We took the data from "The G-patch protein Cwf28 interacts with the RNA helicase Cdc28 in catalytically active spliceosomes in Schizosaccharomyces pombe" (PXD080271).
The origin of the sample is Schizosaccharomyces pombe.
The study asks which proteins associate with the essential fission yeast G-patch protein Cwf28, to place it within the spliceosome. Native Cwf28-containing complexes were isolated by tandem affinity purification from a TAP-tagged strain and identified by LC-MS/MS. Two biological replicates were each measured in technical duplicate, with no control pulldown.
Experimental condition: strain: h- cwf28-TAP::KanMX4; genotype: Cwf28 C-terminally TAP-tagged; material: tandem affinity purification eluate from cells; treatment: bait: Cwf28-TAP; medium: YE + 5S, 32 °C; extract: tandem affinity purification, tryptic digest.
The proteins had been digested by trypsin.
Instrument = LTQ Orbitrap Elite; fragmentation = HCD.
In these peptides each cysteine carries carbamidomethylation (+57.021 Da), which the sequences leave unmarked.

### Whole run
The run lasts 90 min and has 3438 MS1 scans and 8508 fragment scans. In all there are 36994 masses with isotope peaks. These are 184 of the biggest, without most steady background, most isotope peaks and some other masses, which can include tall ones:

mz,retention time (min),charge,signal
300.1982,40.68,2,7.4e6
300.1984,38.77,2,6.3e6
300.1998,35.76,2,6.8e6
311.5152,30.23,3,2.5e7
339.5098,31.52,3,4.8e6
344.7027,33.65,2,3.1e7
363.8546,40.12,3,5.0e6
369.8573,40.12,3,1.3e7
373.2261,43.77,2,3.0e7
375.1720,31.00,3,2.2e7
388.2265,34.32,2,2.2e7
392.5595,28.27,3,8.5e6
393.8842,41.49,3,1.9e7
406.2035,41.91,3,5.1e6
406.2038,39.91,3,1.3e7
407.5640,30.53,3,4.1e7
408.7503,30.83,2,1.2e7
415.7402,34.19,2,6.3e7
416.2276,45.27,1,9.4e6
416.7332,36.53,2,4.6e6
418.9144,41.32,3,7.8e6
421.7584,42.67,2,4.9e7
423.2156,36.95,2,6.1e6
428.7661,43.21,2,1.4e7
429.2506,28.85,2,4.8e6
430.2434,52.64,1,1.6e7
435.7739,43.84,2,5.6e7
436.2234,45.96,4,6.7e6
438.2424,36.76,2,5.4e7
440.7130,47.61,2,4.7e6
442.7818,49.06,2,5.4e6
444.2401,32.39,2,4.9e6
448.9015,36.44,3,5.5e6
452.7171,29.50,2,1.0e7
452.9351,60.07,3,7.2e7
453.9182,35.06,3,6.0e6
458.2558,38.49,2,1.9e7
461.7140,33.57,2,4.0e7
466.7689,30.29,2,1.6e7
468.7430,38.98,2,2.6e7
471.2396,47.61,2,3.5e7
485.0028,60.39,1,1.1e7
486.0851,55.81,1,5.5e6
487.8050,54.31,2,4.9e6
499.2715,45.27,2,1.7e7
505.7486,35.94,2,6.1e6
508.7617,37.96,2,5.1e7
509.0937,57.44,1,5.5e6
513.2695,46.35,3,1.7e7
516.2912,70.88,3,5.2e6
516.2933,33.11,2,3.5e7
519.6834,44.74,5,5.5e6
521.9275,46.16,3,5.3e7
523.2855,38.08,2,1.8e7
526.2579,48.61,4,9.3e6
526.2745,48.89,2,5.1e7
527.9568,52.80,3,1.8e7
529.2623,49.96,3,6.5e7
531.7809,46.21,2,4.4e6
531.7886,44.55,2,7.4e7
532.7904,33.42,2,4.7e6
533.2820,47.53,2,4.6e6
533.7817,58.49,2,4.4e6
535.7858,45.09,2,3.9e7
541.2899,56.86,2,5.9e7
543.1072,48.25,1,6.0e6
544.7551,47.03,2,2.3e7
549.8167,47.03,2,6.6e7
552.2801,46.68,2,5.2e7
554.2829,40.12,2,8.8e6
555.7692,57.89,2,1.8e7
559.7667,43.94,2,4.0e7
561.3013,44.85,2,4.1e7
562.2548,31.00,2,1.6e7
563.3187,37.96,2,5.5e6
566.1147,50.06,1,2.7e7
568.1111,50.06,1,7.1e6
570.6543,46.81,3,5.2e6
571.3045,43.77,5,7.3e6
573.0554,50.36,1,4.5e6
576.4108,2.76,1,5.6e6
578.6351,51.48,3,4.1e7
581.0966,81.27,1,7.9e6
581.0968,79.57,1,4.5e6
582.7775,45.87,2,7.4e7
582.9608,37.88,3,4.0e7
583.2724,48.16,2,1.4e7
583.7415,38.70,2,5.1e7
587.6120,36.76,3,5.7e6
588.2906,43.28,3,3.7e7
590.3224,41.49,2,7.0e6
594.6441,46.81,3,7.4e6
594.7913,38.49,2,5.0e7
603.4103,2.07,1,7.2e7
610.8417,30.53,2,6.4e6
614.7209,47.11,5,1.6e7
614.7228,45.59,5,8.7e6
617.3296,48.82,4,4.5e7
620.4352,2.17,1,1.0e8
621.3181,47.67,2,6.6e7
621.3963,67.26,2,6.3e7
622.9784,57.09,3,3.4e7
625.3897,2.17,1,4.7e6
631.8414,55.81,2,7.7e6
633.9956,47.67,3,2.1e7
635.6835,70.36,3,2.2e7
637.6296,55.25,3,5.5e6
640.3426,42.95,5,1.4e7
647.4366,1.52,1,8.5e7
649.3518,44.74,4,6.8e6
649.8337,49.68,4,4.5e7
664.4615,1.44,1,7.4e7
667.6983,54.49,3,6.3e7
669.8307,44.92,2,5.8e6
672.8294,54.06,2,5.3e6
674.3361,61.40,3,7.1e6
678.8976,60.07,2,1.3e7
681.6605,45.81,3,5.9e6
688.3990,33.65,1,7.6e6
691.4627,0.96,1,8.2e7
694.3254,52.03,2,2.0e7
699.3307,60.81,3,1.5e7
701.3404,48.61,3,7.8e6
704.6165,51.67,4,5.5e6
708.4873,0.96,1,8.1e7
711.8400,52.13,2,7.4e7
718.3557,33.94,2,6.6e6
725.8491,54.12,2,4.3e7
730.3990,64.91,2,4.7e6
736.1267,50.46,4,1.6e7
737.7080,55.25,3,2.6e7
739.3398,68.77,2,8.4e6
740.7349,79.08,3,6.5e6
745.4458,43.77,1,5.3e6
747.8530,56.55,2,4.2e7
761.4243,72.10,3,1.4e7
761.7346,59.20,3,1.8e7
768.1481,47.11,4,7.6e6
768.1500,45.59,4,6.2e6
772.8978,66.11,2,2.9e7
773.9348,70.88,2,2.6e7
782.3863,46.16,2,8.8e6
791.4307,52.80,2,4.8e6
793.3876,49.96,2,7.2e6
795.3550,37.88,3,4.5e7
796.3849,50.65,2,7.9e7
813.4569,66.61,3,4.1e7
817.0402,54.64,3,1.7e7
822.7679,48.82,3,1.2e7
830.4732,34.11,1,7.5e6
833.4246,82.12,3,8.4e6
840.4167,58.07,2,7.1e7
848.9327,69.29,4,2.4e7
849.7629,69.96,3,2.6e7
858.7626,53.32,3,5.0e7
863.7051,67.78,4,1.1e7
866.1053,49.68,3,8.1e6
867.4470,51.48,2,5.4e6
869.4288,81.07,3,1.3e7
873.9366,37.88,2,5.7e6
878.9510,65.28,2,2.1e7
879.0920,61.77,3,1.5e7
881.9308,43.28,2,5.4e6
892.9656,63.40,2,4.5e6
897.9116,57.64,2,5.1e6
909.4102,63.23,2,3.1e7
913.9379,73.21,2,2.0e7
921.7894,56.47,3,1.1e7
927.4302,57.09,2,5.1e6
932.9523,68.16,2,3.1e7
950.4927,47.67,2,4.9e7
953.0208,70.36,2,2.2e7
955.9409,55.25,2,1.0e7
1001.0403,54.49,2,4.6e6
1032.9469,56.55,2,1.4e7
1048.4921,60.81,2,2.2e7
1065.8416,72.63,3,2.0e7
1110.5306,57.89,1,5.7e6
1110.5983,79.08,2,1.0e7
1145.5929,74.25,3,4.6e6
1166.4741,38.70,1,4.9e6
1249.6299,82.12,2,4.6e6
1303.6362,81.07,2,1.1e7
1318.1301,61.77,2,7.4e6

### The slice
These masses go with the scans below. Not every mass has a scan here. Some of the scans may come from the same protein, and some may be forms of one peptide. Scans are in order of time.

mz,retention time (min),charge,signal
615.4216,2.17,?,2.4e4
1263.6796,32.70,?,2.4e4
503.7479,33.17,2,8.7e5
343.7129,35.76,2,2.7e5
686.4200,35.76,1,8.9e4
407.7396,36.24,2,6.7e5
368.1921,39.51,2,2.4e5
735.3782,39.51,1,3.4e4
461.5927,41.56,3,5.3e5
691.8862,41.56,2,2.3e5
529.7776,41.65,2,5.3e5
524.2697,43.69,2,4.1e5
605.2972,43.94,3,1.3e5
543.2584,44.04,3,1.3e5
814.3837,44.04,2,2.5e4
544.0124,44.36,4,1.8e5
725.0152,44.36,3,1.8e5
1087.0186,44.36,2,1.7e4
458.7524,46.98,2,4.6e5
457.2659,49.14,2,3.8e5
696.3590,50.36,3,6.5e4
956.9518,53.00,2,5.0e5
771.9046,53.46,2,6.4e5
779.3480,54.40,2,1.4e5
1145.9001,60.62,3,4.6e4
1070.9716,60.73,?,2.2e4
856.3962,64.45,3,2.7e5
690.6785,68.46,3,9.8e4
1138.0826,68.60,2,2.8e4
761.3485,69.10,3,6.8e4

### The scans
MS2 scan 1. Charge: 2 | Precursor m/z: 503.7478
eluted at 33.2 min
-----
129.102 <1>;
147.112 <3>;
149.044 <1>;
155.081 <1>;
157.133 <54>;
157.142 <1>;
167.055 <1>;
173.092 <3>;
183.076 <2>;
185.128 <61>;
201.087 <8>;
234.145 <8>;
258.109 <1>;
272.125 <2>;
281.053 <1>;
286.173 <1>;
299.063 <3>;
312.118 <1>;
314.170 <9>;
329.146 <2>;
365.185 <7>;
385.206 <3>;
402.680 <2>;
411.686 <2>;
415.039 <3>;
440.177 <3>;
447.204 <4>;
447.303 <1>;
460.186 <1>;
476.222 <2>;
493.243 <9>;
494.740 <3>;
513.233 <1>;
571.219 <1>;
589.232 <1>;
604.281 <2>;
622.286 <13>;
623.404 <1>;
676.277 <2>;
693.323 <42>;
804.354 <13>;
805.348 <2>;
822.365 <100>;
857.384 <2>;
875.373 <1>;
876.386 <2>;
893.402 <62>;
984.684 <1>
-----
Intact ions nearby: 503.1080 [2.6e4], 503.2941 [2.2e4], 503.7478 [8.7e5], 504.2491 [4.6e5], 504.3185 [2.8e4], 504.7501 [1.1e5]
Best match: LAEAEQMSK
Certainty: firm, 99%
Other candidates: none
Matched peaks:
* 822.365 = y7
* 893.402 = y8
* 185.128 = b2
* 157.133 = a2
* 693.323 = y6
* 804.354 = y7-H2O
* 622.286 = y5
* 314.170 = b3
* 493.243 = y4
* 234.145 = y2
* 201.087 = internal AE
* 365.185 = y3
* 447.204 = y8++
* 147.112 = y1
* 494.740 = p-H2O++
* 173.092 = internal AE-CO
* 385.206 = b4
* 183.076 = internal AE-H2O
* 604.281 = y5-H2O
* 411.686 = y7++
* 329.146 = internal AEQ
* 272.125 = internal AEA
* 476.222 = y4-NH3
* 402.680 = y7-H2O++
* 286.173 = a3
* 129.102 = y1-H2O
* 258.109 = internal EQ
* 460.186 = internal AEQM

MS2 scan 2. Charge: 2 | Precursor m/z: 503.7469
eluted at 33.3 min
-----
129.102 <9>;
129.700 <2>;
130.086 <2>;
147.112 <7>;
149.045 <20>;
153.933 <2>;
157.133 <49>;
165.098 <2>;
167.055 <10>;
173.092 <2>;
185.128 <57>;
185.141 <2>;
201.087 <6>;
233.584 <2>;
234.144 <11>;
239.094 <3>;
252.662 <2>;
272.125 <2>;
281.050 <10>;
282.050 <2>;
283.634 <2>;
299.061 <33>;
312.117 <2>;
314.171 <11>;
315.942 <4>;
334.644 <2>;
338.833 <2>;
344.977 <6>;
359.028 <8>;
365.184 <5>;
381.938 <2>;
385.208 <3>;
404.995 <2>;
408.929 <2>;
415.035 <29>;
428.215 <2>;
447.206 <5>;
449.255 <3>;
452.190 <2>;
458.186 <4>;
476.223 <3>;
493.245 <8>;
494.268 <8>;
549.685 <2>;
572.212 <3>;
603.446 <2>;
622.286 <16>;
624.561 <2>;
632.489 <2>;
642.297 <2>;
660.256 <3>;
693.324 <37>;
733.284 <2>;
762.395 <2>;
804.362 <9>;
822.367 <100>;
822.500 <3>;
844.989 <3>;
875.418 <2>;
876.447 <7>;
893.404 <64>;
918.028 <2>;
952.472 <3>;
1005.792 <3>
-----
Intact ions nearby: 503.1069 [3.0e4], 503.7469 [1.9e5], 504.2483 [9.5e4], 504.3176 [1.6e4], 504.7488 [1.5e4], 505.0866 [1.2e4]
The same precursor as scan 1 and at about the same time. The peaks in common include scan 1's y2, y3, y4, y5, y6, y7, y8 and y8++.
Best match: LAEAEQMSK
Certainty: firm, 99%
Other candidates: none
Matched peaks:
* 822.367 = y7
* 893.404 = y8
* 185.128 = b2
* 157.133 = a2
* 693.324 = y6
* 622.286 = y5
* 314.171 = b3
* 234.144 = y2
* 804.362 = y7-H2O
* 129.102 = y1-H2O
* 493.245 = y4
* 147.112 = y1
* 201.087 = internal AE
* 365.184 = y3
* 447.206 = y8++
* 458.186 = internal EAEQ
* 385.208 = b4
* 272.125 = internal AEA
* 130.086 = y1-NH3
* 173.092 = internal AE-CO

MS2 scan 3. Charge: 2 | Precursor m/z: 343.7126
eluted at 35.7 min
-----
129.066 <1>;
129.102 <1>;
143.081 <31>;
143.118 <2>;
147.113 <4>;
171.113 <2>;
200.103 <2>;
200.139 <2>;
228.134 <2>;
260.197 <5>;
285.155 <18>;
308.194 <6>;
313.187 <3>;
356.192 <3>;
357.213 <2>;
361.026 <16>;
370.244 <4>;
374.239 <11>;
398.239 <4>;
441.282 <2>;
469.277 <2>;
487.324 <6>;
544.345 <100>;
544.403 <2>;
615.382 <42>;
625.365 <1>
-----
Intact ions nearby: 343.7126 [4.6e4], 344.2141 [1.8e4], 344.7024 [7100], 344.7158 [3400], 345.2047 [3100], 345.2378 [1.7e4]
Best match: AAGINIK
Certainty: firm, 99%
Other candidates: none
Matched peaks:
* 544.345 = y5
* 615.382 = y6
* 143.081 = b2
* 285.155 = internal GIN
* 374.239 = y3
* 308.194 = y6++
* 487.324 = y4
* 260.197 = y2
* 398.239 = internal GINI
* 147.113 = y1
* 356.192 = internal AGIN
* 313.187 = b4
* 200.103 = b3
* 357.213 = y3-NH3
* 143.118 = internal GI-CO
* 228.134 = internal IN
* 171.113 = internal GI
* 200.139 = internal IN-CO
* 129.102 = y1-H2O
* 129.066 = internal AG

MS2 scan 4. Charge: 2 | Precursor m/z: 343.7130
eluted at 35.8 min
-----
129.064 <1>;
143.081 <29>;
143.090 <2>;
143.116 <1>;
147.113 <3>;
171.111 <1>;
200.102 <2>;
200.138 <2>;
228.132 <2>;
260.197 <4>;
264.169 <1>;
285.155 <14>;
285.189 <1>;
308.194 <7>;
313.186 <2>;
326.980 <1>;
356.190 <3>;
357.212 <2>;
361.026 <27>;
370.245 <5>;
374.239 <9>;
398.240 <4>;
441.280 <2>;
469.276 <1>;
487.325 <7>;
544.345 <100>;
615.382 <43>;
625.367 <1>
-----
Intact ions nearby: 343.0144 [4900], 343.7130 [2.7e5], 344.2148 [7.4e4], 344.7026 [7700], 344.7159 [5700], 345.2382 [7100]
Same precursor as scan 3 and at about the same time. Shared peaks include that scan's b4, y1, y2, y3, y4, y5, y6 and y6++.
Best match: AAGINIK
Certainty: firm, 99%
Other candidates: none
Matched peaks:
* 544.345 = y5
* 615.382 = y6
* 143.081 = b2
* 285.155 = internal GIN
* 374.239 = y3
* 308.194 = y6++
* 487.325 = y4
* 260.197 = y2
* 398.240 = internal GINI
* 147.113 = y1
* 356.190 = internal AGIN
* 313.186 = b4
* 200.102 = b3
* 228.132 = internal IN
* 357.212 = y3-NH3
* 200.138 = internal IN-CO
* 143.116 = internal GI-CO
* 129.064 = internal AG
* 171.111 = internal GI

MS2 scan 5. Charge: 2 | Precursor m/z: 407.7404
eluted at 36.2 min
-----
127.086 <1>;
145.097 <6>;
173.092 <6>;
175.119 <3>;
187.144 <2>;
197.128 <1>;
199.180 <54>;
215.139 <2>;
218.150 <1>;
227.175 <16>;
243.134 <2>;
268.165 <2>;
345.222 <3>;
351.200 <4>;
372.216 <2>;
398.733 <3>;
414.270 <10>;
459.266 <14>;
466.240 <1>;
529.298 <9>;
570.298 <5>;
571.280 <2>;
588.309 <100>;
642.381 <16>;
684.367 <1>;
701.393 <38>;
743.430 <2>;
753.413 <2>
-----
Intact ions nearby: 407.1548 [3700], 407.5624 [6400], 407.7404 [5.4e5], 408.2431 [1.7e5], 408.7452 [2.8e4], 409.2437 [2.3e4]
Best match: IIENGIR
Certainty: good, 90%
Other candidates: none
Matched peaks:
* 588.309 = y5
* 199.180 = a2
* 701.393 = y6
* 227.175 = b2
* 459.266 = y4
* 570.298 = y5-H2O
* 351.200 = y6++
* 398.733 = p-H2O++
* 345.222 = y3
* 175.119 = y1
* 215.139 = internal IE-CO
* 571.280 = y5-NH3
* 243.134 = internal IE
* 684.367 = y6-NH3

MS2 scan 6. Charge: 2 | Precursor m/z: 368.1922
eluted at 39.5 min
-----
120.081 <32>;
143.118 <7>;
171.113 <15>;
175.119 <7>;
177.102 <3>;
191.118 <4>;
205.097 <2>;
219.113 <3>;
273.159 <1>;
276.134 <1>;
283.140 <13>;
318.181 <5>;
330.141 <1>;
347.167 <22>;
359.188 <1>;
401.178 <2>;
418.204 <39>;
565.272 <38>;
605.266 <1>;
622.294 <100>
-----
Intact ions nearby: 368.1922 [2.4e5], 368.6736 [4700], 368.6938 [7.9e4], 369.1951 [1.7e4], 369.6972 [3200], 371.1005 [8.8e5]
Best match: LGFAGDR
Certainty: firm, 99%
Other candidates: none
Matched peaks:
* 622.294 = y6
* 418.204 = y4
* 565.272 = y5
* 120.081 = immonium F
* 347.167 = y3
* 171.113 = b2
* 283.140 = y5++
* 175.119 = y1
* 143.118 = a2
* 318.181 = b3
* 191.118 = internal FA-CO
* 219.113 = internal FA
* 177.102 = internal GF-CO
* 401.178 = y4-NH3
* 205.097 = internal GF
* 605.266 = y6-NH3
* 330.141 = y3-NH3
* 276.134 = internal GFA
* 359.188 = p-H2O++

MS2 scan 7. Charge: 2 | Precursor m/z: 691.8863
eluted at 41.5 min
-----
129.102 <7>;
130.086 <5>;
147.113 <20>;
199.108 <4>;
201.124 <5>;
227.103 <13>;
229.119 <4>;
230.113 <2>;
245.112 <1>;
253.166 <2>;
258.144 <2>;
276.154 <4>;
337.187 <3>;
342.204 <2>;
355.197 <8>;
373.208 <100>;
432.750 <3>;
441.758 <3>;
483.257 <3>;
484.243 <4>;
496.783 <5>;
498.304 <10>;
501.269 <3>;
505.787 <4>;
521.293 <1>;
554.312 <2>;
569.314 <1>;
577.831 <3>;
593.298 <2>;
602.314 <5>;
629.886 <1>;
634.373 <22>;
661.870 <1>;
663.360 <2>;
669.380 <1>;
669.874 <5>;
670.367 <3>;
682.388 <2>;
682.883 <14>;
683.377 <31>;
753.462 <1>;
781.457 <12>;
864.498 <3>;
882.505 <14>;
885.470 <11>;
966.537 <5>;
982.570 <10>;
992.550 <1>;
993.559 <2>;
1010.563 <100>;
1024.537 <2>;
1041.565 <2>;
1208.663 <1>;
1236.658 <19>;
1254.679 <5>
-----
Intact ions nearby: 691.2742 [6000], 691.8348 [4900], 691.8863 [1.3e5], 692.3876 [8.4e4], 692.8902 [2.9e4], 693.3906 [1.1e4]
Best match: DLIRPSVTQPEK
Certainty: firm, 99%
Other candidates: none
Matched peaks:
* 1010.563 = b9
* 373.208 = y3
* 683.377 = p-NH3++
* 634.373 = y11++
* 147.113 = y1
* 1236.658 = b11
* 682.883 = p-H2O++
* 882.505 = b8
* 227.103 = internal PE
* 781.457 = b7
* 885.470 = y8
* 982.570 = a9
* 498.304 = b4
* 355.197 = y3-H2O
* 129.102 = y1-H2O
* 201.124 = a2
* 130.086 = y1-NH3
* 602.314 = y5
* 496.783 = b9-H2O++
* 229.119 = b2
* 199.108 = internal PE-CO
* 484.243 = y4-NH3
* 276.154 = y2
* 505.787 = b9++
* 441.758 = b8++
* 577.831 = y10++
* 501.269 = y4
* 483.257 = y4-H2O
* 864.498 = b8-H2O
* 432.750 = b8-H2O++
* 342.204 = b3
* 554.312 = b10++
* 1024.537 = y9-NH3
* 1041.565 = y9
* 258.144 = y2-H2O
* 993.559 = b9-H2O 13C
* 682.388 = b6
* 230.113 = internal TQ
* 521.293 = y9++
* 753.462 = a7
* 569.314 = y10-NH3++
* 1208.663 = a11
* 992.550 = b9-H2O

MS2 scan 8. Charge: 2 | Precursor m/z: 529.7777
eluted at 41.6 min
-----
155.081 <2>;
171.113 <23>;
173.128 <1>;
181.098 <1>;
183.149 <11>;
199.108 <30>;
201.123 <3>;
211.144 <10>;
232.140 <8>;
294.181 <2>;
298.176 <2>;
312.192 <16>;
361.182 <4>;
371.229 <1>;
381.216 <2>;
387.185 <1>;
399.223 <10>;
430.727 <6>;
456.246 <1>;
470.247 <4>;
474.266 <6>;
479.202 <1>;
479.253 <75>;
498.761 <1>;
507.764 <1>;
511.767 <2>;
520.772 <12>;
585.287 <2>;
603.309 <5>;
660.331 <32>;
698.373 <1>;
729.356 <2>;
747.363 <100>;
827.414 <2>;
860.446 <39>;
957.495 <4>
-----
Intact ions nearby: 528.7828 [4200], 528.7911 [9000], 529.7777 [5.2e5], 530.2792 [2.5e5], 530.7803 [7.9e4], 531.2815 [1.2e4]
Best match: TPISGELEGR
Certainty: firm, 99%
Other candidates: none
Matched peaks:
* 747.363 = y7
* 479.253 = y9++
* 860.446 = y8
* 660.331 = y6
* 199.108 = b2
* 171.113 = a2
* 312.192 = b3
* 520.772 = p-H2O++
* 183.149 = internal PI-CO
* 211.144 = internal PI
* 399.223 = b4
* 232.140 = y2
* 430.727 = y8++
* 474.266 = y4
* 603.309 = y5
* 470.247 = y9-H2O++
* 957.495 = y9
* 361.182 = y3
* 201.123 = internal IS
* 298.176 = internal PIS
* 294.181 = b3-H2O
* 381.216 = b4-H2O
* 585.287 = b6
* 729.356 = y7-H2O
* 827.414 = b8
* 173.128 = internal IS-CO
* 456.246 = b5
* 371.229 = a4
* 387.185 = internal ISGE
* 181.098 = b2-H2O
* 698.373 = b7

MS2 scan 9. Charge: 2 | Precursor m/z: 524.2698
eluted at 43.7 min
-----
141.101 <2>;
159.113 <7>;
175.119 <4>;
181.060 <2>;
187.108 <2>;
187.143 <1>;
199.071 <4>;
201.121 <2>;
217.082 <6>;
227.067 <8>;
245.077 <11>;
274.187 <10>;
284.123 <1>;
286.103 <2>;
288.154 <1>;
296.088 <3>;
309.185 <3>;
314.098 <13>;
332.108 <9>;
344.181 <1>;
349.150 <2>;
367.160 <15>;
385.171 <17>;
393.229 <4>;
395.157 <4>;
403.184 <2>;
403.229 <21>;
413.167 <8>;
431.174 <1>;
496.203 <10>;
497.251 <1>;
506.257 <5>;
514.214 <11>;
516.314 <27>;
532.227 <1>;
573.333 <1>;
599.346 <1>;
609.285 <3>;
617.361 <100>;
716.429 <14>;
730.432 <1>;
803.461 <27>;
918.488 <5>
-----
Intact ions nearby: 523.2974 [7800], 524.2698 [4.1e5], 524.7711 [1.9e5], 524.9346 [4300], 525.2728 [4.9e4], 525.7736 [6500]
Best match: EDSVTIEVR
Certainty: firm, 99%
Other candidates: none
Matched peaks:
* 617.361 = y5
* 516.314 = y4
* 803.461 = y7
* 403.229 = y3
* 716.429 = y6
* 314.098 = b3-H2O
* 245.077 = b2
* 514.214 = b5-H2O
* 274.187 = y2
* 332.108 = b3
* 413.167 = b4-H2O
* 227.067 = b2-H2O
* 159.113 = internal SV-CO
* 217.082 = a2
* 918.488 = y8
* 175.119 = y1
* 393.229 = y7-H2O++
* 309.185 = y5++
* 187.108 = internal SV
* 403.184 = a4
* 201.121 = internal VT
* 599.346 = y5-H2O
* 431.174 = b4
* 532.227 = b5
* 288.154 = internal SVT
* 344.181 = internal TIE

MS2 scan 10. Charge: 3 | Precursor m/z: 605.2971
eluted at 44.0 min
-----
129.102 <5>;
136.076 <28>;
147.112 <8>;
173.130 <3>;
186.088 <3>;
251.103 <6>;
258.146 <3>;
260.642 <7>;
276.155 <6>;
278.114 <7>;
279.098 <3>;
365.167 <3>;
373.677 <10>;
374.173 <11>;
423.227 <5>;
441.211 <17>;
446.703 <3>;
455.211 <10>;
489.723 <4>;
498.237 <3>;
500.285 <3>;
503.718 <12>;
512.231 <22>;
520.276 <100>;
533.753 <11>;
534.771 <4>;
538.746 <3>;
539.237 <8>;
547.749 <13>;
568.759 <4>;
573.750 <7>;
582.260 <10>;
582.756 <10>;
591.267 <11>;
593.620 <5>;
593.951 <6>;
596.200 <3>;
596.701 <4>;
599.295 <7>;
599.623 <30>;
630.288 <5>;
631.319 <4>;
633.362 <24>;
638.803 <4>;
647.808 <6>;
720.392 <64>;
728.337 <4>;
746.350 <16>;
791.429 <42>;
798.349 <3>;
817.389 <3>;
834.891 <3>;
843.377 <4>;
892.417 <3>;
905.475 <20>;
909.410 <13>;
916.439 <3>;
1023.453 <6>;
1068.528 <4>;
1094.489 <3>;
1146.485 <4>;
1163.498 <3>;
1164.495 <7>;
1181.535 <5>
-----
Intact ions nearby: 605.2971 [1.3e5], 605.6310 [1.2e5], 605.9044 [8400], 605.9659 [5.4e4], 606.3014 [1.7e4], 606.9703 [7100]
Best match: KKNEMDYNASIPFEK
Certainty: firm, 99%
Other candidates: none
Matched peaks:
* 520.276 = y4
* 720.392 = y6
* 791.429 = y7
* 599.623 = p-NH3+++
* 136.076 = immonium Y
* 633.362 = y5
* 512.231 = b8++
* 905.475 = y8
* 746.350 = b6
* 547.749 = b9++
* 909.410 = b7
* 503.718 = b8-NH3++
* 591.267 = b10++
* 374.173 = internal PFE
* 582.756 = b10-NH3++
* 582.260 = b10-H2O++
* 373.677 = b6++
* 455.211 = b7++
* 539.237 = b9-NH3++
* 147.112 = y1
* 260.642 = y4++
* 599.295 = p-H2O+++
* 1164.495 = b10-NH3
* 278.114 = internal YN
* 276.155 = y2
* 251.103 = internal DY-CO
* 1023.453 = b8
* 647.808 = b11++
* 129.102 = b2++
* 423.227 = y3
* 1181.535 = b10
* 728.337 = b6-H2O
* 638.803 = b11-H2O++
* 534.771 = y9++
* 631.319 = b5
* 1068.528 = y9
* 258.146 = y2-H2O
* 186.088 = internal NA
* 446.703 = b7-NH3++
* 834.891 = y14-NH3++
* 279.098 = internal DY
* 365.167 = b6-NH3++
* 500.285 = b4
* 538.746 = b9-H2O++
* 1094.489 = b9

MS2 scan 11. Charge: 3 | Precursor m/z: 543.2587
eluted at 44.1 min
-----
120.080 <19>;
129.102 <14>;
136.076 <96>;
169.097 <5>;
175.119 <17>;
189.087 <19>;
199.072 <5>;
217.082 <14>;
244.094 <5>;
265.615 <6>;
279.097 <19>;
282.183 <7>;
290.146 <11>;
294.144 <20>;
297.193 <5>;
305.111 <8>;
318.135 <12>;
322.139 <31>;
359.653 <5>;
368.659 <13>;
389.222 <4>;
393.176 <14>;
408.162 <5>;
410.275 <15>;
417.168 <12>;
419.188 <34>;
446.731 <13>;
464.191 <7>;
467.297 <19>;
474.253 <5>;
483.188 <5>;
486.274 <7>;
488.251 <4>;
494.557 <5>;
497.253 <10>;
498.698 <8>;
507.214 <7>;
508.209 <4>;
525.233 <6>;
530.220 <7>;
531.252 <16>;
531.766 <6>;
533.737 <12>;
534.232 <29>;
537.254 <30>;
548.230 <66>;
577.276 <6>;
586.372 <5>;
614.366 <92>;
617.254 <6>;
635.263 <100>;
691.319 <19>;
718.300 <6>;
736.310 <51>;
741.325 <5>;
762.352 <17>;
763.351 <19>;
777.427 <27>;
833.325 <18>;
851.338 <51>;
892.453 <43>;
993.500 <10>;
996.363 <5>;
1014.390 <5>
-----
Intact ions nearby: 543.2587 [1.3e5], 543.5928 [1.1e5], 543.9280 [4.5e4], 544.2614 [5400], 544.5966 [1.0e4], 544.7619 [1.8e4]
Best match: KPAIGFYDTSEEDR
Certainty: firm, 99%
Other candidates: none
Matched peaks:
* 635.263 = y5
* 136.076 = immonium Y
* 614.366 = b6
* 548.230 = y4
* 736.310 = y6
* 851.338 = y7
* 892.453 = b8
* 419.188 = y3
* 537.254 = p-H2O+++
* 777.427 = b7
* 120.080 = immonium F
* 279.097 = internal YD
* 467.297 = b5
* 189.087 = internal TS
* 833.325 = y7-H2O
* 175.119 = y1
* 410.275 = b4
* 217.082 = internal DT
* 446.731 = b8++
* 368.659 = y6++
* 318.135 = y5++
* 417.168 = y7-H2O++
* 290.146 = y2
* 497.253 = b9++
* 993.500 = b9
* 498.698 = y8-H2O++
* 530.220 = y4-H2O
* 486.274 = internal PAIGF
* 282.183 = internal PAI
* 718.300 = y6-H2O
* 265.615 = y4-H2O++
* 617.254 = y5-H2O
* 531.766 = b10-H2O++
* 169.097 = internal PA
* 741.325 = y13-H2O++
* 1014.390 = y8
* 483.188 = internal GFYD
* 199.072 = internal DT-H2O
* 297.193 = b3
* 359.653 = y6-H2O++
* 586.372 = a6
* 389.222 = b7++
* 488.251 = b9-H2O++

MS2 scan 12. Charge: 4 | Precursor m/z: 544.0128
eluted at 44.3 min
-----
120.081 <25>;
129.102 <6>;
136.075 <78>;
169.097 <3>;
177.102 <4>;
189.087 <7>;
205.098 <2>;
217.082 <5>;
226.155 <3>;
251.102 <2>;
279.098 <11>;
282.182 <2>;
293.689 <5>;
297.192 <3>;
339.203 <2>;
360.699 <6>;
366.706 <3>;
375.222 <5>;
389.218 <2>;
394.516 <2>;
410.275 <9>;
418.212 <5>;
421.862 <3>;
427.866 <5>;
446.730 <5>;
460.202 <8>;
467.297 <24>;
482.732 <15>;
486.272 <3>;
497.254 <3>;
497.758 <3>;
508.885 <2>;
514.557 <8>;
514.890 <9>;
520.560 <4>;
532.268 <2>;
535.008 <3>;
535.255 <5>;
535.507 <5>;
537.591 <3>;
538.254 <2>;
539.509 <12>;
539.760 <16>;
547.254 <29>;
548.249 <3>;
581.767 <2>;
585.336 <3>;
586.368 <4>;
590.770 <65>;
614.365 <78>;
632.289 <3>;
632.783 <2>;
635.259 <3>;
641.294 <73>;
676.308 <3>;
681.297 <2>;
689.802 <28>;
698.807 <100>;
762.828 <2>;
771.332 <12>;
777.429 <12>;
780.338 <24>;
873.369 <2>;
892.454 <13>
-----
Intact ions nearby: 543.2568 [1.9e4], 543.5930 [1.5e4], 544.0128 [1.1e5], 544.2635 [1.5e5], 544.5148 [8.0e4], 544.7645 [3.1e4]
Relative to scan 11, the neutral mass is about 545.27 Da heavier. Shared peaks include that scan's b4, b5, b6, b7, b7++, b8, b8++ and b9++. Shifted by that mass, divided by the ion's charge: scan 11's y5++ to 590.770 (y9++ here), y6++ to 641.294 (y10++ here).
Best match: KPAIGFYDTSEEDRQNFR
Certainty: firm, 99%
Other candidates: none
Matched peaks:
* 698.807 = y11++
* 136.075 = immonium Y
* 614.365 = b6
* 641.294 = y10++
* 590.770 = y9++
* 547.254 = y8++
* 689.802 = y11-H2O++
* 120.081 = immonium F
* 467.297 = b5
* 780.338 = y12++
* 539.760 = p-NH3++++
* 482.732 = y7++
* 892.454 = b8
* 771.332 = y12-H2O++
* 539.509 = p-H2O++++
* 777.429 = b7
* 279.098 = internal YD
* 410.275 = b4
* 189.087 = internal TS
* 360.699 = y5++
* 427.866 = y10+++
* 418.212 = y6++
* 446.730 = b8++
* 217.082 = internal DT
* 586.368 = a6
* 520.560 = y12+++
* 177.102 = internal GF-CO
* 497.758 = b9++ 13C
* 226.155 = b2
* 486.272 = internal PAIGF
* 632.289 = y10-H2O++
* 497.254 = b9++
* 169.097 = internal PA
* 297.192 = b3
* 282.182 = internal PAI
* 389.218 = b7++
* 339.203 = internal PAIG
* 581.767 = y9-H2O++
* 632.783 = y10-NH3++
* 538.254 = y8-H2O++
* 205.098 = internal GF
* 251.102 = internal YD-CO

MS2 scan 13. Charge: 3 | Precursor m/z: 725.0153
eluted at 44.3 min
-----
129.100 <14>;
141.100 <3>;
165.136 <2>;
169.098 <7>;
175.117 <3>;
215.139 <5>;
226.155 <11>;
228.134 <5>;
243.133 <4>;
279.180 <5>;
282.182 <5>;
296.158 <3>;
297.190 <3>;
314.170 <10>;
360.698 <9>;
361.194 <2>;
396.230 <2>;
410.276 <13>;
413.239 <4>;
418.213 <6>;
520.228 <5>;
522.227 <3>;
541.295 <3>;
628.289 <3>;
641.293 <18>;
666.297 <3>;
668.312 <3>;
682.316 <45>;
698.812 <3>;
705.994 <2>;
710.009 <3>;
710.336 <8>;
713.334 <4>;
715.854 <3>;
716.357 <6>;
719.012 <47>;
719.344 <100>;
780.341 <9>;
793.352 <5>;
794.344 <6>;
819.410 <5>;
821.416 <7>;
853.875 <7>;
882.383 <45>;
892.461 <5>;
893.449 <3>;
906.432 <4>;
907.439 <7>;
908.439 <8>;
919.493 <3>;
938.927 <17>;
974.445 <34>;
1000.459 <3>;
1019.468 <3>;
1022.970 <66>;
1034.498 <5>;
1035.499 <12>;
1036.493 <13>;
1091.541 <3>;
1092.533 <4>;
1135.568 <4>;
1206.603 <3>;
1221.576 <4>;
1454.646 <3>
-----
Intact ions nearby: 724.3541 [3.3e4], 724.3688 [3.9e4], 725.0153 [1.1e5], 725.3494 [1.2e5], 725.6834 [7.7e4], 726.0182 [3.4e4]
The same neutral mass as scan 12, in a different charge state and at about the same time. The peaks in common include scan 12's b3, b4, b8, y5++, y6++, y10++, y11++ and y12++.
Best match: KPAIGFYDTSEEDRQNFR
Certainty: firm, 99%
Other candidates: none
Matched peaks:
* 719.344 = p-NH3+++
* 1022.970 = y17++
* 719.012 = p-H2O+++
* 882.383 = y14++
* 682.316 = y17+++
* 974.445 = y16++
* 641.293 = y10++
* 938.927 = y15++
* 410.276 = b4
* 226.155 = b2
* 360.698 = y5++
* 780.341 = y12++
* 169.098 = internal PA
* 853.875 = y13++
* 418.213 = y6++
* 892.461 = b8
* 282.182 = internal PAI
* 279.180 = b3-H2O
* 297.190 = b3
* 175.117 = y1
* 698.812 = y11++

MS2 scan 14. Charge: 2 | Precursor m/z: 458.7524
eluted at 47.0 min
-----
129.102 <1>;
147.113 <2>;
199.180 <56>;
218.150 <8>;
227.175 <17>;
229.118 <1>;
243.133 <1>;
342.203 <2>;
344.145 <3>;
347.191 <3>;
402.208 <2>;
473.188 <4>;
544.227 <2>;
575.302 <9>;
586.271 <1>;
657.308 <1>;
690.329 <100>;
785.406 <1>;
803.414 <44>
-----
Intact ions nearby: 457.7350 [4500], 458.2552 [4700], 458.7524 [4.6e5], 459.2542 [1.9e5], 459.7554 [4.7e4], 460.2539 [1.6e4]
Best match: LLDDLEAK
Certainty: firm, 99%
Other candidates: none
Matched peaks:
* 690.329 = y6
* 199.180 = a2
* 803.414 = y7
* 227.175 = b2
* 575.302 = y5
* 218.150 = y2
* 473.188 = internal DDLE
* 347.191 = y3
* 344.145 = internal LDD
* 402.208 = y7++
* 342.203 = b3
* 147.113 = y1
* 129.102 = y1-H2O
* 785.406 = y7-H2O
* 229.118 = internal LD
* 243.133 = internal LE

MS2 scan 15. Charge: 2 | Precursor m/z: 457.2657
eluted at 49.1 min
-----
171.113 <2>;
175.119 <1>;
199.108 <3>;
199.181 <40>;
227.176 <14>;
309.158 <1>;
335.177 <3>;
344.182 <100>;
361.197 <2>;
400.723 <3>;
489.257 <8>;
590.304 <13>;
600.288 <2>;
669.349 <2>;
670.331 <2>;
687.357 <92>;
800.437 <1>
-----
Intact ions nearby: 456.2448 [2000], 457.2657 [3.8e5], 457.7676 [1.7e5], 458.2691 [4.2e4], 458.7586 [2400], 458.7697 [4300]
Best match: LLPTQWR
Certainty: firm, 99%
Other candidates: none
Matched peaks:
* 344.182 = y5++
* 687.357 = y5
* 199.181 = a2
* 227.176 = b2
* 590.304 = y4
* 489.257 = y3
* 335.177 = y5-H2O++
* 400.723 = y6++
* 199.108 = internal PT
* 669.349 = y5-H2O
* 361.197 = y2
* 670.331 = y5-NH3
* 171.113 = internal PT-CO
* 800.437 = y6
* 175.119 = y1

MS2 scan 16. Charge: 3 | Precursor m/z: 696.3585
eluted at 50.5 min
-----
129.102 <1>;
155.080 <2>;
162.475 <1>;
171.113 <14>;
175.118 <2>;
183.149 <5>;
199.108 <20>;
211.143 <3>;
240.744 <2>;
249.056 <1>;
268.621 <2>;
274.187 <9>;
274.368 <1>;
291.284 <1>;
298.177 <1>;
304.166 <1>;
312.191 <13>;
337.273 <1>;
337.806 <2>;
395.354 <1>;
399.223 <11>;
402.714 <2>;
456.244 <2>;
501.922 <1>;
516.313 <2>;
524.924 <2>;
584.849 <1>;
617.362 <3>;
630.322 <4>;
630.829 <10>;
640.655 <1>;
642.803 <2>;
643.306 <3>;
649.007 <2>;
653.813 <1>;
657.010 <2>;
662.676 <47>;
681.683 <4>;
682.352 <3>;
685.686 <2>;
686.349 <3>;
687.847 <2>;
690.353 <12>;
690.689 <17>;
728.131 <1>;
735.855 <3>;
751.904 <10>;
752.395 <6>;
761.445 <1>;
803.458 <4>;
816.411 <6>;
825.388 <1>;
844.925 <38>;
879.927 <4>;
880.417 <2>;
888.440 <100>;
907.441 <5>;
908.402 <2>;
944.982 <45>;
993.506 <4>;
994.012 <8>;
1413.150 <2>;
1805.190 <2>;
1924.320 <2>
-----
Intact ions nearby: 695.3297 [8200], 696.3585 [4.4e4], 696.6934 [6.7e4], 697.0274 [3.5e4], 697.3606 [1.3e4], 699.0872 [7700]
Against scan 8, the neutral mass is about 1028.51 Da heavier. Recurring here: scan 8's b2, b3, b4 and b5. Shifted by that mass, divided by the ion's charge: scan 8's y8++ to 944.982 (y17++ here), y9++ to 993.506 (y18++ here).
Best match: TPISGELEGREDSVTIEVR
Certainty: firm, 99%
Other candidates: none
Matched peaks:
* 888.440 = y16++
* 662.676 = y18+++
* 944.982 = y17++
* 844.925 = y15++
* 199.108 = b2
* 690.689 = p-NH3+++
* 171.113 = a2
* 312.191 = b3
* 690.353 = p-H2O+++
* 399.223 = b4
* 630.829 = y11++
* 274.187 = y2
* 994.012 = y18++ 13C
* 816.411 = y14++
* 183.149 = internal PI-CO
* 907.441 = b17++
* 993.506 = y18++
* 630.322 = y17+++
* 803.458 = y7
* 879.927 = y16-NH3++
* 617.362 = y5
* 735.855 = b14++
* 686.349 = y12-H2O++
* 211.143 = internal PI
* 643.306 = b12++ 13C
* 642.803 = b12++
* 175.118 = y1
* 456.244 = b5
* 516.313 = y4
* 298.177 = internal PIS

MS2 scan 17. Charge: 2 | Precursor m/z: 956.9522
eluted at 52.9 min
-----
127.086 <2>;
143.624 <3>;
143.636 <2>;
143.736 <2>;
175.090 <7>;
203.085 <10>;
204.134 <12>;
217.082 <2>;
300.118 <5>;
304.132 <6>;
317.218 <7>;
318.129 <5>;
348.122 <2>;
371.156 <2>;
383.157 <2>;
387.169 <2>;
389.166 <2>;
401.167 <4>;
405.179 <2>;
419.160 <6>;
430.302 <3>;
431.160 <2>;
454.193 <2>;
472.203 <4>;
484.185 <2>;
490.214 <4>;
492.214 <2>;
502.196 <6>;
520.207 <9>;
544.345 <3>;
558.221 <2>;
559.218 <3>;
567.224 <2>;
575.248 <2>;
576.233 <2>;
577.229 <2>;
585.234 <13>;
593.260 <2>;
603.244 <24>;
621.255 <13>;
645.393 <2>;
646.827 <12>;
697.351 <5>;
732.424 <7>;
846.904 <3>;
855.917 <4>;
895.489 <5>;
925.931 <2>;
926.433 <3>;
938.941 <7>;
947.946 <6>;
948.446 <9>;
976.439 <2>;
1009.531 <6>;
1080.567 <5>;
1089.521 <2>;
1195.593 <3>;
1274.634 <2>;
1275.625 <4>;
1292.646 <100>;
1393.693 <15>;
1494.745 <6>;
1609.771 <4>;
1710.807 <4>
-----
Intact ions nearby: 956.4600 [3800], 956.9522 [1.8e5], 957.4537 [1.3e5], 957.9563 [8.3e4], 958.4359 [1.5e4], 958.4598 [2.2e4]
Best match: AMTDTTPDANYSTNLLGK
Certainty: firm, 99%
Other candidates: none
Matched peaks:
* 1292.646 = y12
* 603.244 = b6-H2O
* 1393.693 = y13
* 621.255 = b6
* 204.134 = y2
* 646.827 = y12++
* 203.085 = b2
* 520.207 = b5
* 948.446 = p-NH3++
* 175.090 = a2
* 732.424 = y7
* 317.218 = y3
* 1009.531 = y9
* 502.196 = b5-H2O
* 419.160 = b4
* 1494.745 = y14
* 304.132 = b3
* 947.946 = p-H2O++
* 895.489 = y8
* 300.118 = internal TDT-H2O
* 1080.567 = y10
* 318.129 = internal TDT
* 697.351 = y13++
* 1609.771 = y15
* 1710.807 = y16
* 1275.625 = y12-NH3
* 855.917 = y16++
* 1195.593 = y11
* 846.904 = y16-H2O++
* 544.345 = y5
* 430.302 = y4
* 217.082 = internal TD
* 645.393 = y6
* 593.260 = a6
* 1274.634 = y12-H2O
* 348.122 = internal MTD
* 492.214 = a5

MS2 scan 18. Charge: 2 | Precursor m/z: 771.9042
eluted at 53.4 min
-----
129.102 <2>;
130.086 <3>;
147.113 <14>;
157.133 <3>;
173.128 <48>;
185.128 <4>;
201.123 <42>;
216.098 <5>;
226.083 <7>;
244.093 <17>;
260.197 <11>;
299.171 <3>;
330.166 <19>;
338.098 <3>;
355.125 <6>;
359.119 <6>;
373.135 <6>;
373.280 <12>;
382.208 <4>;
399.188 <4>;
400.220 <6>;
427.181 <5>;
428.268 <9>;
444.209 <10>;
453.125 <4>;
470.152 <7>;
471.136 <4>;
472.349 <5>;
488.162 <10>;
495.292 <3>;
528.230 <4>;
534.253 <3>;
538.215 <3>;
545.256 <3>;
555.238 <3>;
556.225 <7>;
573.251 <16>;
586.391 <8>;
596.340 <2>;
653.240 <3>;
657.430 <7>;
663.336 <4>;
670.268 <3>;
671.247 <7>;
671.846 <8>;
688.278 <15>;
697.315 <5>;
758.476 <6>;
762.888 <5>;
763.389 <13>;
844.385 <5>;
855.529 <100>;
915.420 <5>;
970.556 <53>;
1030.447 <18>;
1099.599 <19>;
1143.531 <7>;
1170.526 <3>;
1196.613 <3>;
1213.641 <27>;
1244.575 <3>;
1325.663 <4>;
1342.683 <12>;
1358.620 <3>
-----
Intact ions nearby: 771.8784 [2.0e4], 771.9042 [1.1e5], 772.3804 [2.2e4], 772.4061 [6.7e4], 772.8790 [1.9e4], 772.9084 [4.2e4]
Best match: SLENEDPTANVLLK
Certainty: firm, 99%
Other candidates: none
Matched peaks:
* 855.529 = y8
* 970.556 = y9
* 173.128 = a2
* 201.123 = b2
* 1213.641 = y11
* 330.166 = b3
* 1099.599 = y10
* 244.093 = internal EN
* 573.251 = b5
* 688.278 = b6
* 147.113 = y1
* 763.389 = p-NH3++
* 373.280 = y3
* 1342.683 = y12
* 260.197 = y2
* 444.209 = b4
* 488.162 = internal ENED
* 428.268 = y8++
* 671.846 = y12++
* 586.391 = y5
* 226.083 = internal EN-H2O
* 657.430 = y6
* 556.225 = b5-NH3
* 671.247 = b6-NH3
* 359.119 = internal NED
* 758.476 = y7
* 355.125 = internal ENE-H2O
* 373.135 = internal ENE
* 427.181 = b4-NH3
* 216.098 = internal EN-CO
* 472.349 = y4
* 1325.663 = y12-NH3
* 663.336 = y12-NH3++
* 1170.526 = b11
* 1196.613 = y11-NH3
* 545.256 = a5
* 555.238 = b5-H2O
* 670.268 = b6-H2O
* 130.086 = y1-NH3
* 596.340 = internal PTANVL
* 129.102 = y1-H2O

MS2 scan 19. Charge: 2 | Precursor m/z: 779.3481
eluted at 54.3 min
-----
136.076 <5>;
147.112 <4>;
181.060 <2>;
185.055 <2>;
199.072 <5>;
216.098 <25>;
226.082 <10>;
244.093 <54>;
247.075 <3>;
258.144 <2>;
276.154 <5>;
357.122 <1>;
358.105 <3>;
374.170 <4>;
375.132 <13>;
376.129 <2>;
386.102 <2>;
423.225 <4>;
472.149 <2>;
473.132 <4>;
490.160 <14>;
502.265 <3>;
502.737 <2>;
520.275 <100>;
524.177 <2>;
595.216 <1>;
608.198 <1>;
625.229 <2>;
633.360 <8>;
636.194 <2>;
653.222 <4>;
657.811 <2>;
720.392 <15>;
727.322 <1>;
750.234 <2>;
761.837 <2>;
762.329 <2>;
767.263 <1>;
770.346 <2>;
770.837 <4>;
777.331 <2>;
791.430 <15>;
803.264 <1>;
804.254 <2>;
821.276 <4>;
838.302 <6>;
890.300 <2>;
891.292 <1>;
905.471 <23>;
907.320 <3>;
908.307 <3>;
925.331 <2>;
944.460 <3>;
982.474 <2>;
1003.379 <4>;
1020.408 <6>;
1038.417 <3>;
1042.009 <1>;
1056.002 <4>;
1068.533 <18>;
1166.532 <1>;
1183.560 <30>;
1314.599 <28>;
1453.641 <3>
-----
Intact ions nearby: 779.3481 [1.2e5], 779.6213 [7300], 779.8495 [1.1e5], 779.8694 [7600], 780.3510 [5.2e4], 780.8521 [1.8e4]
Compared with scan 10, the neutral mass is about 256.19 Da lighter. Recurring here: scan 10's y2, y3, y4, y5, y6, y7, y8 and y9. Moved by the same mass: scan 10's b4 to 244.093 (b2 here), b5 to 375.132 (b3 here), b6 to 490.160 (b4 here), b7 to 653.222 (b5 here), b8 to 767.263 (b6 here).
Best match: NEMDYNASIPFEK
Certainty: firm, 99%
Other candidates: none
Matched peaks:
* 520.275 = y4
* 244.093 = b2
* 1183.560 = y10
* 1314.599 = y11
* 216.098 = a2
* 905.471 = y8
* 1068.533 = y9
* 791.430 = y7
* 720.392 = y6
* 490.160 = b4
* 375.132 = b3
* 226.082 = b2-H2O
* 633.360 = y5
* 1020.408 = b9-H2O
* 838.302 = b7
* 276.154 = y2
* 136.076 = immonium Y
* 653.222 = b5
* 473.132 = b4-NH3
* 423.225 = y3
* 821.276 = b7-NH3
* 147.112 = y1
* 374.170 = internal PFE
* 770.837 = p-NH3++
* 358.105 = b3-NH3
* 1038.417 = b9
* 907.320 = b8-H2O
* 908.307 = b8-NH3
* 502.265 = y4-H2O
* 247.075 = internal MD
* 625.229 = a5
* 925.331 = b8
* 750.234 = b6-NH3
* 472.149 = b4-H2O
* 258.144 = y2-H2O
* 770.346 = p-H2O++
* 524.177 = internal MDYN
* 636.194 = b5-NH3
* 767.263 = b6
* 1166.532 = y10-NH3
* 357.122 = b3-H2O

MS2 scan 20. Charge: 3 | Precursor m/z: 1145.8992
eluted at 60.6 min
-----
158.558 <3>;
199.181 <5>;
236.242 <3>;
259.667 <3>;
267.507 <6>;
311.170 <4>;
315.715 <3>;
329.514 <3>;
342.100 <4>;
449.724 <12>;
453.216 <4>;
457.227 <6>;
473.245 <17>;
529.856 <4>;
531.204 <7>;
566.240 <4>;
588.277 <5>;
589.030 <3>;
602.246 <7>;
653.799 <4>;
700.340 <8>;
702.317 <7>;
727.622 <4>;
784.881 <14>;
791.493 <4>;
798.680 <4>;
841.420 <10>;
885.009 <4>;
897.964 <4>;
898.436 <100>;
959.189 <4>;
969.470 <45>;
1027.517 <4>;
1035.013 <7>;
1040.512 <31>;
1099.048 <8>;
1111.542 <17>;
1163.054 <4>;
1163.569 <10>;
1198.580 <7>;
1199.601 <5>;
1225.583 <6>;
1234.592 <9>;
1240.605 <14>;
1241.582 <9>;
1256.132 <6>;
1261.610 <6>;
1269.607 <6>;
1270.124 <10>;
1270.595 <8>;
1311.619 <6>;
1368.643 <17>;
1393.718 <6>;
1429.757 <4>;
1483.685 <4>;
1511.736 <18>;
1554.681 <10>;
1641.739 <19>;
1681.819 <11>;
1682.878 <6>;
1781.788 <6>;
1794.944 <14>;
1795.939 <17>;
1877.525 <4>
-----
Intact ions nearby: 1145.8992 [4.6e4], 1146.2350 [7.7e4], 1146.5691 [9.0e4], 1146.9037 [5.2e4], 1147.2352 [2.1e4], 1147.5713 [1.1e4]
Best match: LLDDLEAKENEQLGLISGEGAEAAAPVNDPNSR
Certainty: firm, 99%
Other candidates: none
Matched peaks:
* 898.436 = y8
* 969.470 = y9
* 1040.512 = y10
* 1641.739 = y17
* 1511.736 = b13
* 473.245 = y4
* 1111.542 = y11
* 1368.643 = y14
* 1795.939 = b16 13C
* 784.881 = b14++
* 1240.605 = y12
* 1794.944 = b16
* 449.724 = y8++
* 841.420 = b15++
* 1554.681 = y16
* 1270.595 = b11
* 1198.580 = b23++
* 702.317 = y6
* 1269.607 = b25++
* 1225.583 = b24-NH3++
* 457.227 = b4
* 1311.619 = y13
* 588.277 = y5
* 199.181 = a2
* 1163.054 = b22++
* 1027.517 = b9
* 311.170 = internal PVN
* 897.964 = b16++

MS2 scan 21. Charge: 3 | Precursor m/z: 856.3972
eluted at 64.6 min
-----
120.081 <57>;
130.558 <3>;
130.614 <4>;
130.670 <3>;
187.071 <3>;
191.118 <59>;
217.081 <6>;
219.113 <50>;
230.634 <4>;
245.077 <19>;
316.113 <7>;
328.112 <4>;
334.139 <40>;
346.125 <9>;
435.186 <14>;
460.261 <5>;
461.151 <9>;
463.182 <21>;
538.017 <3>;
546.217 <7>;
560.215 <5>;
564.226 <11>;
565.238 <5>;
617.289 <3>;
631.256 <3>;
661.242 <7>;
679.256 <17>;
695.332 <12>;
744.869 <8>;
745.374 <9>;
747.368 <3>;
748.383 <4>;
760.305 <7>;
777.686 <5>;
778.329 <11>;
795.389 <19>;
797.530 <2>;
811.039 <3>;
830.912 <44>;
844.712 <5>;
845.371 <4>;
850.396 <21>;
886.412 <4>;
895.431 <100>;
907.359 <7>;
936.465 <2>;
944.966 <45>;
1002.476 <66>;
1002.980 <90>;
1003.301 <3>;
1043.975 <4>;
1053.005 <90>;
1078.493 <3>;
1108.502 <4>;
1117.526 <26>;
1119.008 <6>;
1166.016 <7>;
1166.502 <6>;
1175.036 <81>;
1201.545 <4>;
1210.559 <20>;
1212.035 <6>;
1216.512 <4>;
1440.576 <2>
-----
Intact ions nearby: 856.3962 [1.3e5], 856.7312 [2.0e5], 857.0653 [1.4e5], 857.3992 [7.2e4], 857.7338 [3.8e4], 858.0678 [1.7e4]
Best match: FADETDVEATVGVLEEDATDRER
Certainty: firm, 99%
Other candidates: none
Matched peaks:
* 895.431 = y16++
* 1053.005 = y19++
* 1002.980 = y18++ 13C
* 1175.036 = y21++
* 1002.476 = y18++
* 191.118 = a2
* 120.081 = immonium F
* 219.113 = b2
* 944.966 = y17++
* 830.912 = y15++
* 334.139 = b3
* 1117.526 = y20++
* 463.182 = b4
* 850.396 = p-H2O+++
* 1210.559 = y22++
* 795.389 = y14++
* 245.077 = internal DE
* 679.256 = b6
* 435.186 = a4
* 695.332 = y12++
* 564.226 = b5
* 778.329 = b7
* 346.125 = internal DET
* 461.151 = internal DETD
* 745.374 = y13++ 13C
* 744.869 = y13++
* 760.305 = b7-H2O
* 1166.016 = y21-H2O++
* 316.113 = internal ADE
* 661.242 = b6-H2O
* 907.359 = b8
* 546.217 = b5-H2O
* 217.081 = internal TD
* 460.261 = y3
* 886.412 = y16-H2O++
* 230.634 = y3++
* 1108.502 = y20-H2O++
* 328.112 = internal DET-H2O
* 1201.545 = y22-H2O++
* 845.371 = y7-NH3
* 747.368 = y6
* 617.289 = y10++
* 187.071 = internal AD
* 936.465 = y17-NH3++

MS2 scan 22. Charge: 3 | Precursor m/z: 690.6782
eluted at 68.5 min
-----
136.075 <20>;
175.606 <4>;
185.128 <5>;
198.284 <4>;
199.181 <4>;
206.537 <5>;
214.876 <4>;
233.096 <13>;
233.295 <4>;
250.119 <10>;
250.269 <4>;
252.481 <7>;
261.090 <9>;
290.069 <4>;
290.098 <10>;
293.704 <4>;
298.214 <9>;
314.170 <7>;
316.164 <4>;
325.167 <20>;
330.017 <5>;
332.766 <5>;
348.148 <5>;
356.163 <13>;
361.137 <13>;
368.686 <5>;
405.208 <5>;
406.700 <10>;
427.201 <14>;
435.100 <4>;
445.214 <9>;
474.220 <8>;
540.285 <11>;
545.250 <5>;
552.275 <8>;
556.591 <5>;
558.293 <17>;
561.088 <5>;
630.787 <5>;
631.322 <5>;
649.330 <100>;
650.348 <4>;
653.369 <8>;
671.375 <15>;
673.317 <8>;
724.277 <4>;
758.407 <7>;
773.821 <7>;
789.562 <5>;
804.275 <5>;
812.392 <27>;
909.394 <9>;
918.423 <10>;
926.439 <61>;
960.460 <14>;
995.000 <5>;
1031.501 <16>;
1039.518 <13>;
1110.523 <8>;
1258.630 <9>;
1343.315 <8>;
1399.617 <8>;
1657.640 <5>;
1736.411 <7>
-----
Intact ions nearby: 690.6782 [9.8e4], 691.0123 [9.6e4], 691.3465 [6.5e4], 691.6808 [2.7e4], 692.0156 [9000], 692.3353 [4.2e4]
Best match: EMIALISSDAINYPFGNSK
Certainty: firm, 99%
Other candidates: none
Matched peaks:
* 649.330 = y6
* 926.439 = y8
* 812.392 = y7
* 325.167 = y6++
* 136.075 = immonium Y
* 558.293 = b5
* 1031.501 = b10
* 671.375 = b6
* 960.460 = b9
* 427.201 = b4-H2O
* 1039.518 = y9
* 361.137 = internal SSDA
* 233.096 = a2
* 356.163 = b3-H2O
* 540.285 = b5-H2O
* 406.700 = y7++
* 290.098 = internal SSD
* 909.394 = y8-NH3
* 1258.630 = b12
* 298.214 = internal IAL
* 261.090 = b2
* 445.214 = b4
* 653.369 = b6-H2O
* 552.275 = y5
* 758.407 = b7
* 405.208 = y4
* 185.128 = internal IA
* 631.322 = y6-H2O
* 316.164 = y6-H2O++

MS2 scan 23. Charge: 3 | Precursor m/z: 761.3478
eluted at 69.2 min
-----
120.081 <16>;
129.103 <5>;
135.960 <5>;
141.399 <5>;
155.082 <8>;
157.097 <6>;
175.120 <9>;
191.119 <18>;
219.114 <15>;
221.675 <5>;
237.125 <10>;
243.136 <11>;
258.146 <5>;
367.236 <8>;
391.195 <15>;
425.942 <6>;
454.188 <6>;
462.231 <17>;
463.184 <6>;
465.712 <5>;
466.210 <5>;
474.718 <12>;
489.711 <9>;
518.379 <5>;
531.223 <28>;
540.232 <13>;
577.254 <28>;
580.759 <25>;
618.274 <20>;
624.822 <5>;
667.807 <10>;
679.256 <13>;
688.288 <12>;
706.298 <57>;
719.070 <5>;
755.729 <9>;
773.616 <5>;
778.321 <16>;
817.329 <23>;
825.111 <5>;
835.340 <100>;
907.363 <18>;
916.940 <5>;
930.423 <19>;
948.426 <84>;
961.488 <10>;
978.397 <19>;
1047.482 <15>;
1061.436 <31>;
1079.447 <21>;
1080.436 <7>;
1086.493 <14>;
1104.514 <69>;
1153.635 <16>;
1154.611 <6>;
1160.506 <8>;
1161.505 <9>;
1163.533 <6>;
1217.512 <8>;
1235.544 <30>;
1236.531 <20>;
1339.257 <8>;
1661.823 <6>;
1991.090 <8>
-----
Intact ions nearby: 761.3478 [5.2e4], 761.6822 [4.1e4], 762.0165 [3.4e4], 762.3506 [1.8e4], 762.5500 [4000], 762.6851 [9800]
Compared with scan 21, this peptide measures about 285.15 Da lighter. The peaks in common include scan 21's b2, b4, b6, b7 and b8. Moved by the same mass, divided by the ion's charge: that scan's y6 to 462.231 (y4 here), y10++ to 474.718 (y8++ here).
Best match: FADETDVEATVGVLEEDATDR
Certainty: firm, 99%
Other candidates: none
Matched peaks:
* 835.340 = y7
* 948.426 = y8
* 1104.514 = y10
* 706.298 = y6
* 1061.436 = b10-H2O
* 1235.544 = b12
* 577.254 = y5
* 817.329 = y7-H2O
* 1079.447 = b10
* 930.423 = y8-H2O
* 978.397 = b9
* 907.363 = b8
* 191.119 = a2
* 462.231 = y4
* 120.081 = immonium F
* 778.321 = b7
* 219.114 = b2
* 1047.482 = y9
* 391.195 = y3
* 1086.493 = y10-H2O
* 679.256 = b6
* 688.288 = y6-H2O
* 474.718 = y8++
* 243.136 = internal LE
* 175.120 = y1
* 1161.505 = b11-H2O 13C
* 1217.512 = b12-H2O
* 1160.506 = b11-H2O
* 463.184 = b4
* 157.097 = internal VG
* 466.210 = y8-NH3++
* 129.103 = internal VG-CO
* 465.712 = y8-H2O++
* 258.146 = internal TVG

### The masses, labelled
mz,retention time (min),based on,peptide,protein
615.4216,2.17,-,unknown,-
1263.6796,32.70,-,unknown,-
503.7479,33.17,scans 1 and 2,LAEAEQMSK,cdc5
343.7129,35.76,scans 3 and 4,AAGINIK,cdc5
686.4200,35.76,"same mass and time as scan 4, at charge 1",AAGINIK,cdc5
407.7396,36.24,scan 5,IIENGIR,cdc5
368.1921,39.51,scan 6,LGFAGDR,cdc5
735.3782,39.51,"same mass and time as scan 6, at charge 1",LGFAGDR,cdc5
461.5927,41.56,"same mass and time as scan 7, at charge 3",DLIRPSVTQPEK,cdc5
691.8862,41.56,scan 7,DLIRPSVTQPEK,cdc5
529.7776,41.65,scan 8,TPISGELEGR,cdc5
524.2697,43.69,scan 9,EDSVTIEVR,cdc5
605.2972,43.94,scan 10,KKNEMDYNASIPFEK,cdc5
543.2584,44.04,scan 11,KPAIGFYDTSEEDR,cdc5
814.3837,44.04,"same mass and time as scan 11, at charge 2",KPAIGFYDTSEEDR,cdc5
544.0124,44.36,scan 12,KPAIGFYDTSEEDRQNFR,cdc5
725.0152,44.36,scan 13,KPAIGFYDTSEEDRQNFR,cdc5
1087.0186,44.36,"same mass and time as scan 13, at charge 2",KPAIGFYDTSEEDRQNFR,cdc5
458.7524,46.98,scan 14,LLDDLEAK,cdc5
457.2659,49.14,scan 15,LLPTQWR,cdc5
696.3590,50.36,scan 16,TPISGELEGREDSVTIEVR,cdc5
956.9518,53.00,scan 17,AMTDTTPDANYSTNLLGK,cdc5
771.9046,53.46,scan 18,SLENEDPTANVLLK,cdc5
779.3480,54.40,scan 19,NEMDYNASIPFEK,cdc5
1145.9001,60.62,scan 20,LLDDLEAKENEQLGLISGEGAEAAAPVNDPNSR,cdc5
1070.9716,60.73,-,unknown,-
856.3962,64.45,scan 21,FADETDVEATVGVLEEDATDRER,cdc5
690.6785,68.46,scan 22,EMIALISSDAINYPFGNSK,cdc5
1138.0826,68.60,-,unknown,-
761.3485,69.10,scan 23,FADETDVEATVGVLEEDATDR,cdc5

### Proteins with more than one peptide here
- Scans 1, 2, 3, 4, 5, 6, 7, 8, 9, 10, 11, 12, 13, 14, 15, 16, 17, 18, 19, 20, 21, 22 and 23: 20 peptides of Pre-mRNA-splicing factor cdc5 (cdc5, P39964). These scans cover residues 75-81, 101-133, 204-210, 215-247, 256-262, 300-308, 330-336, 339-356, 368-386, 488-510, 534-545 and 549-581 of its 757 residues.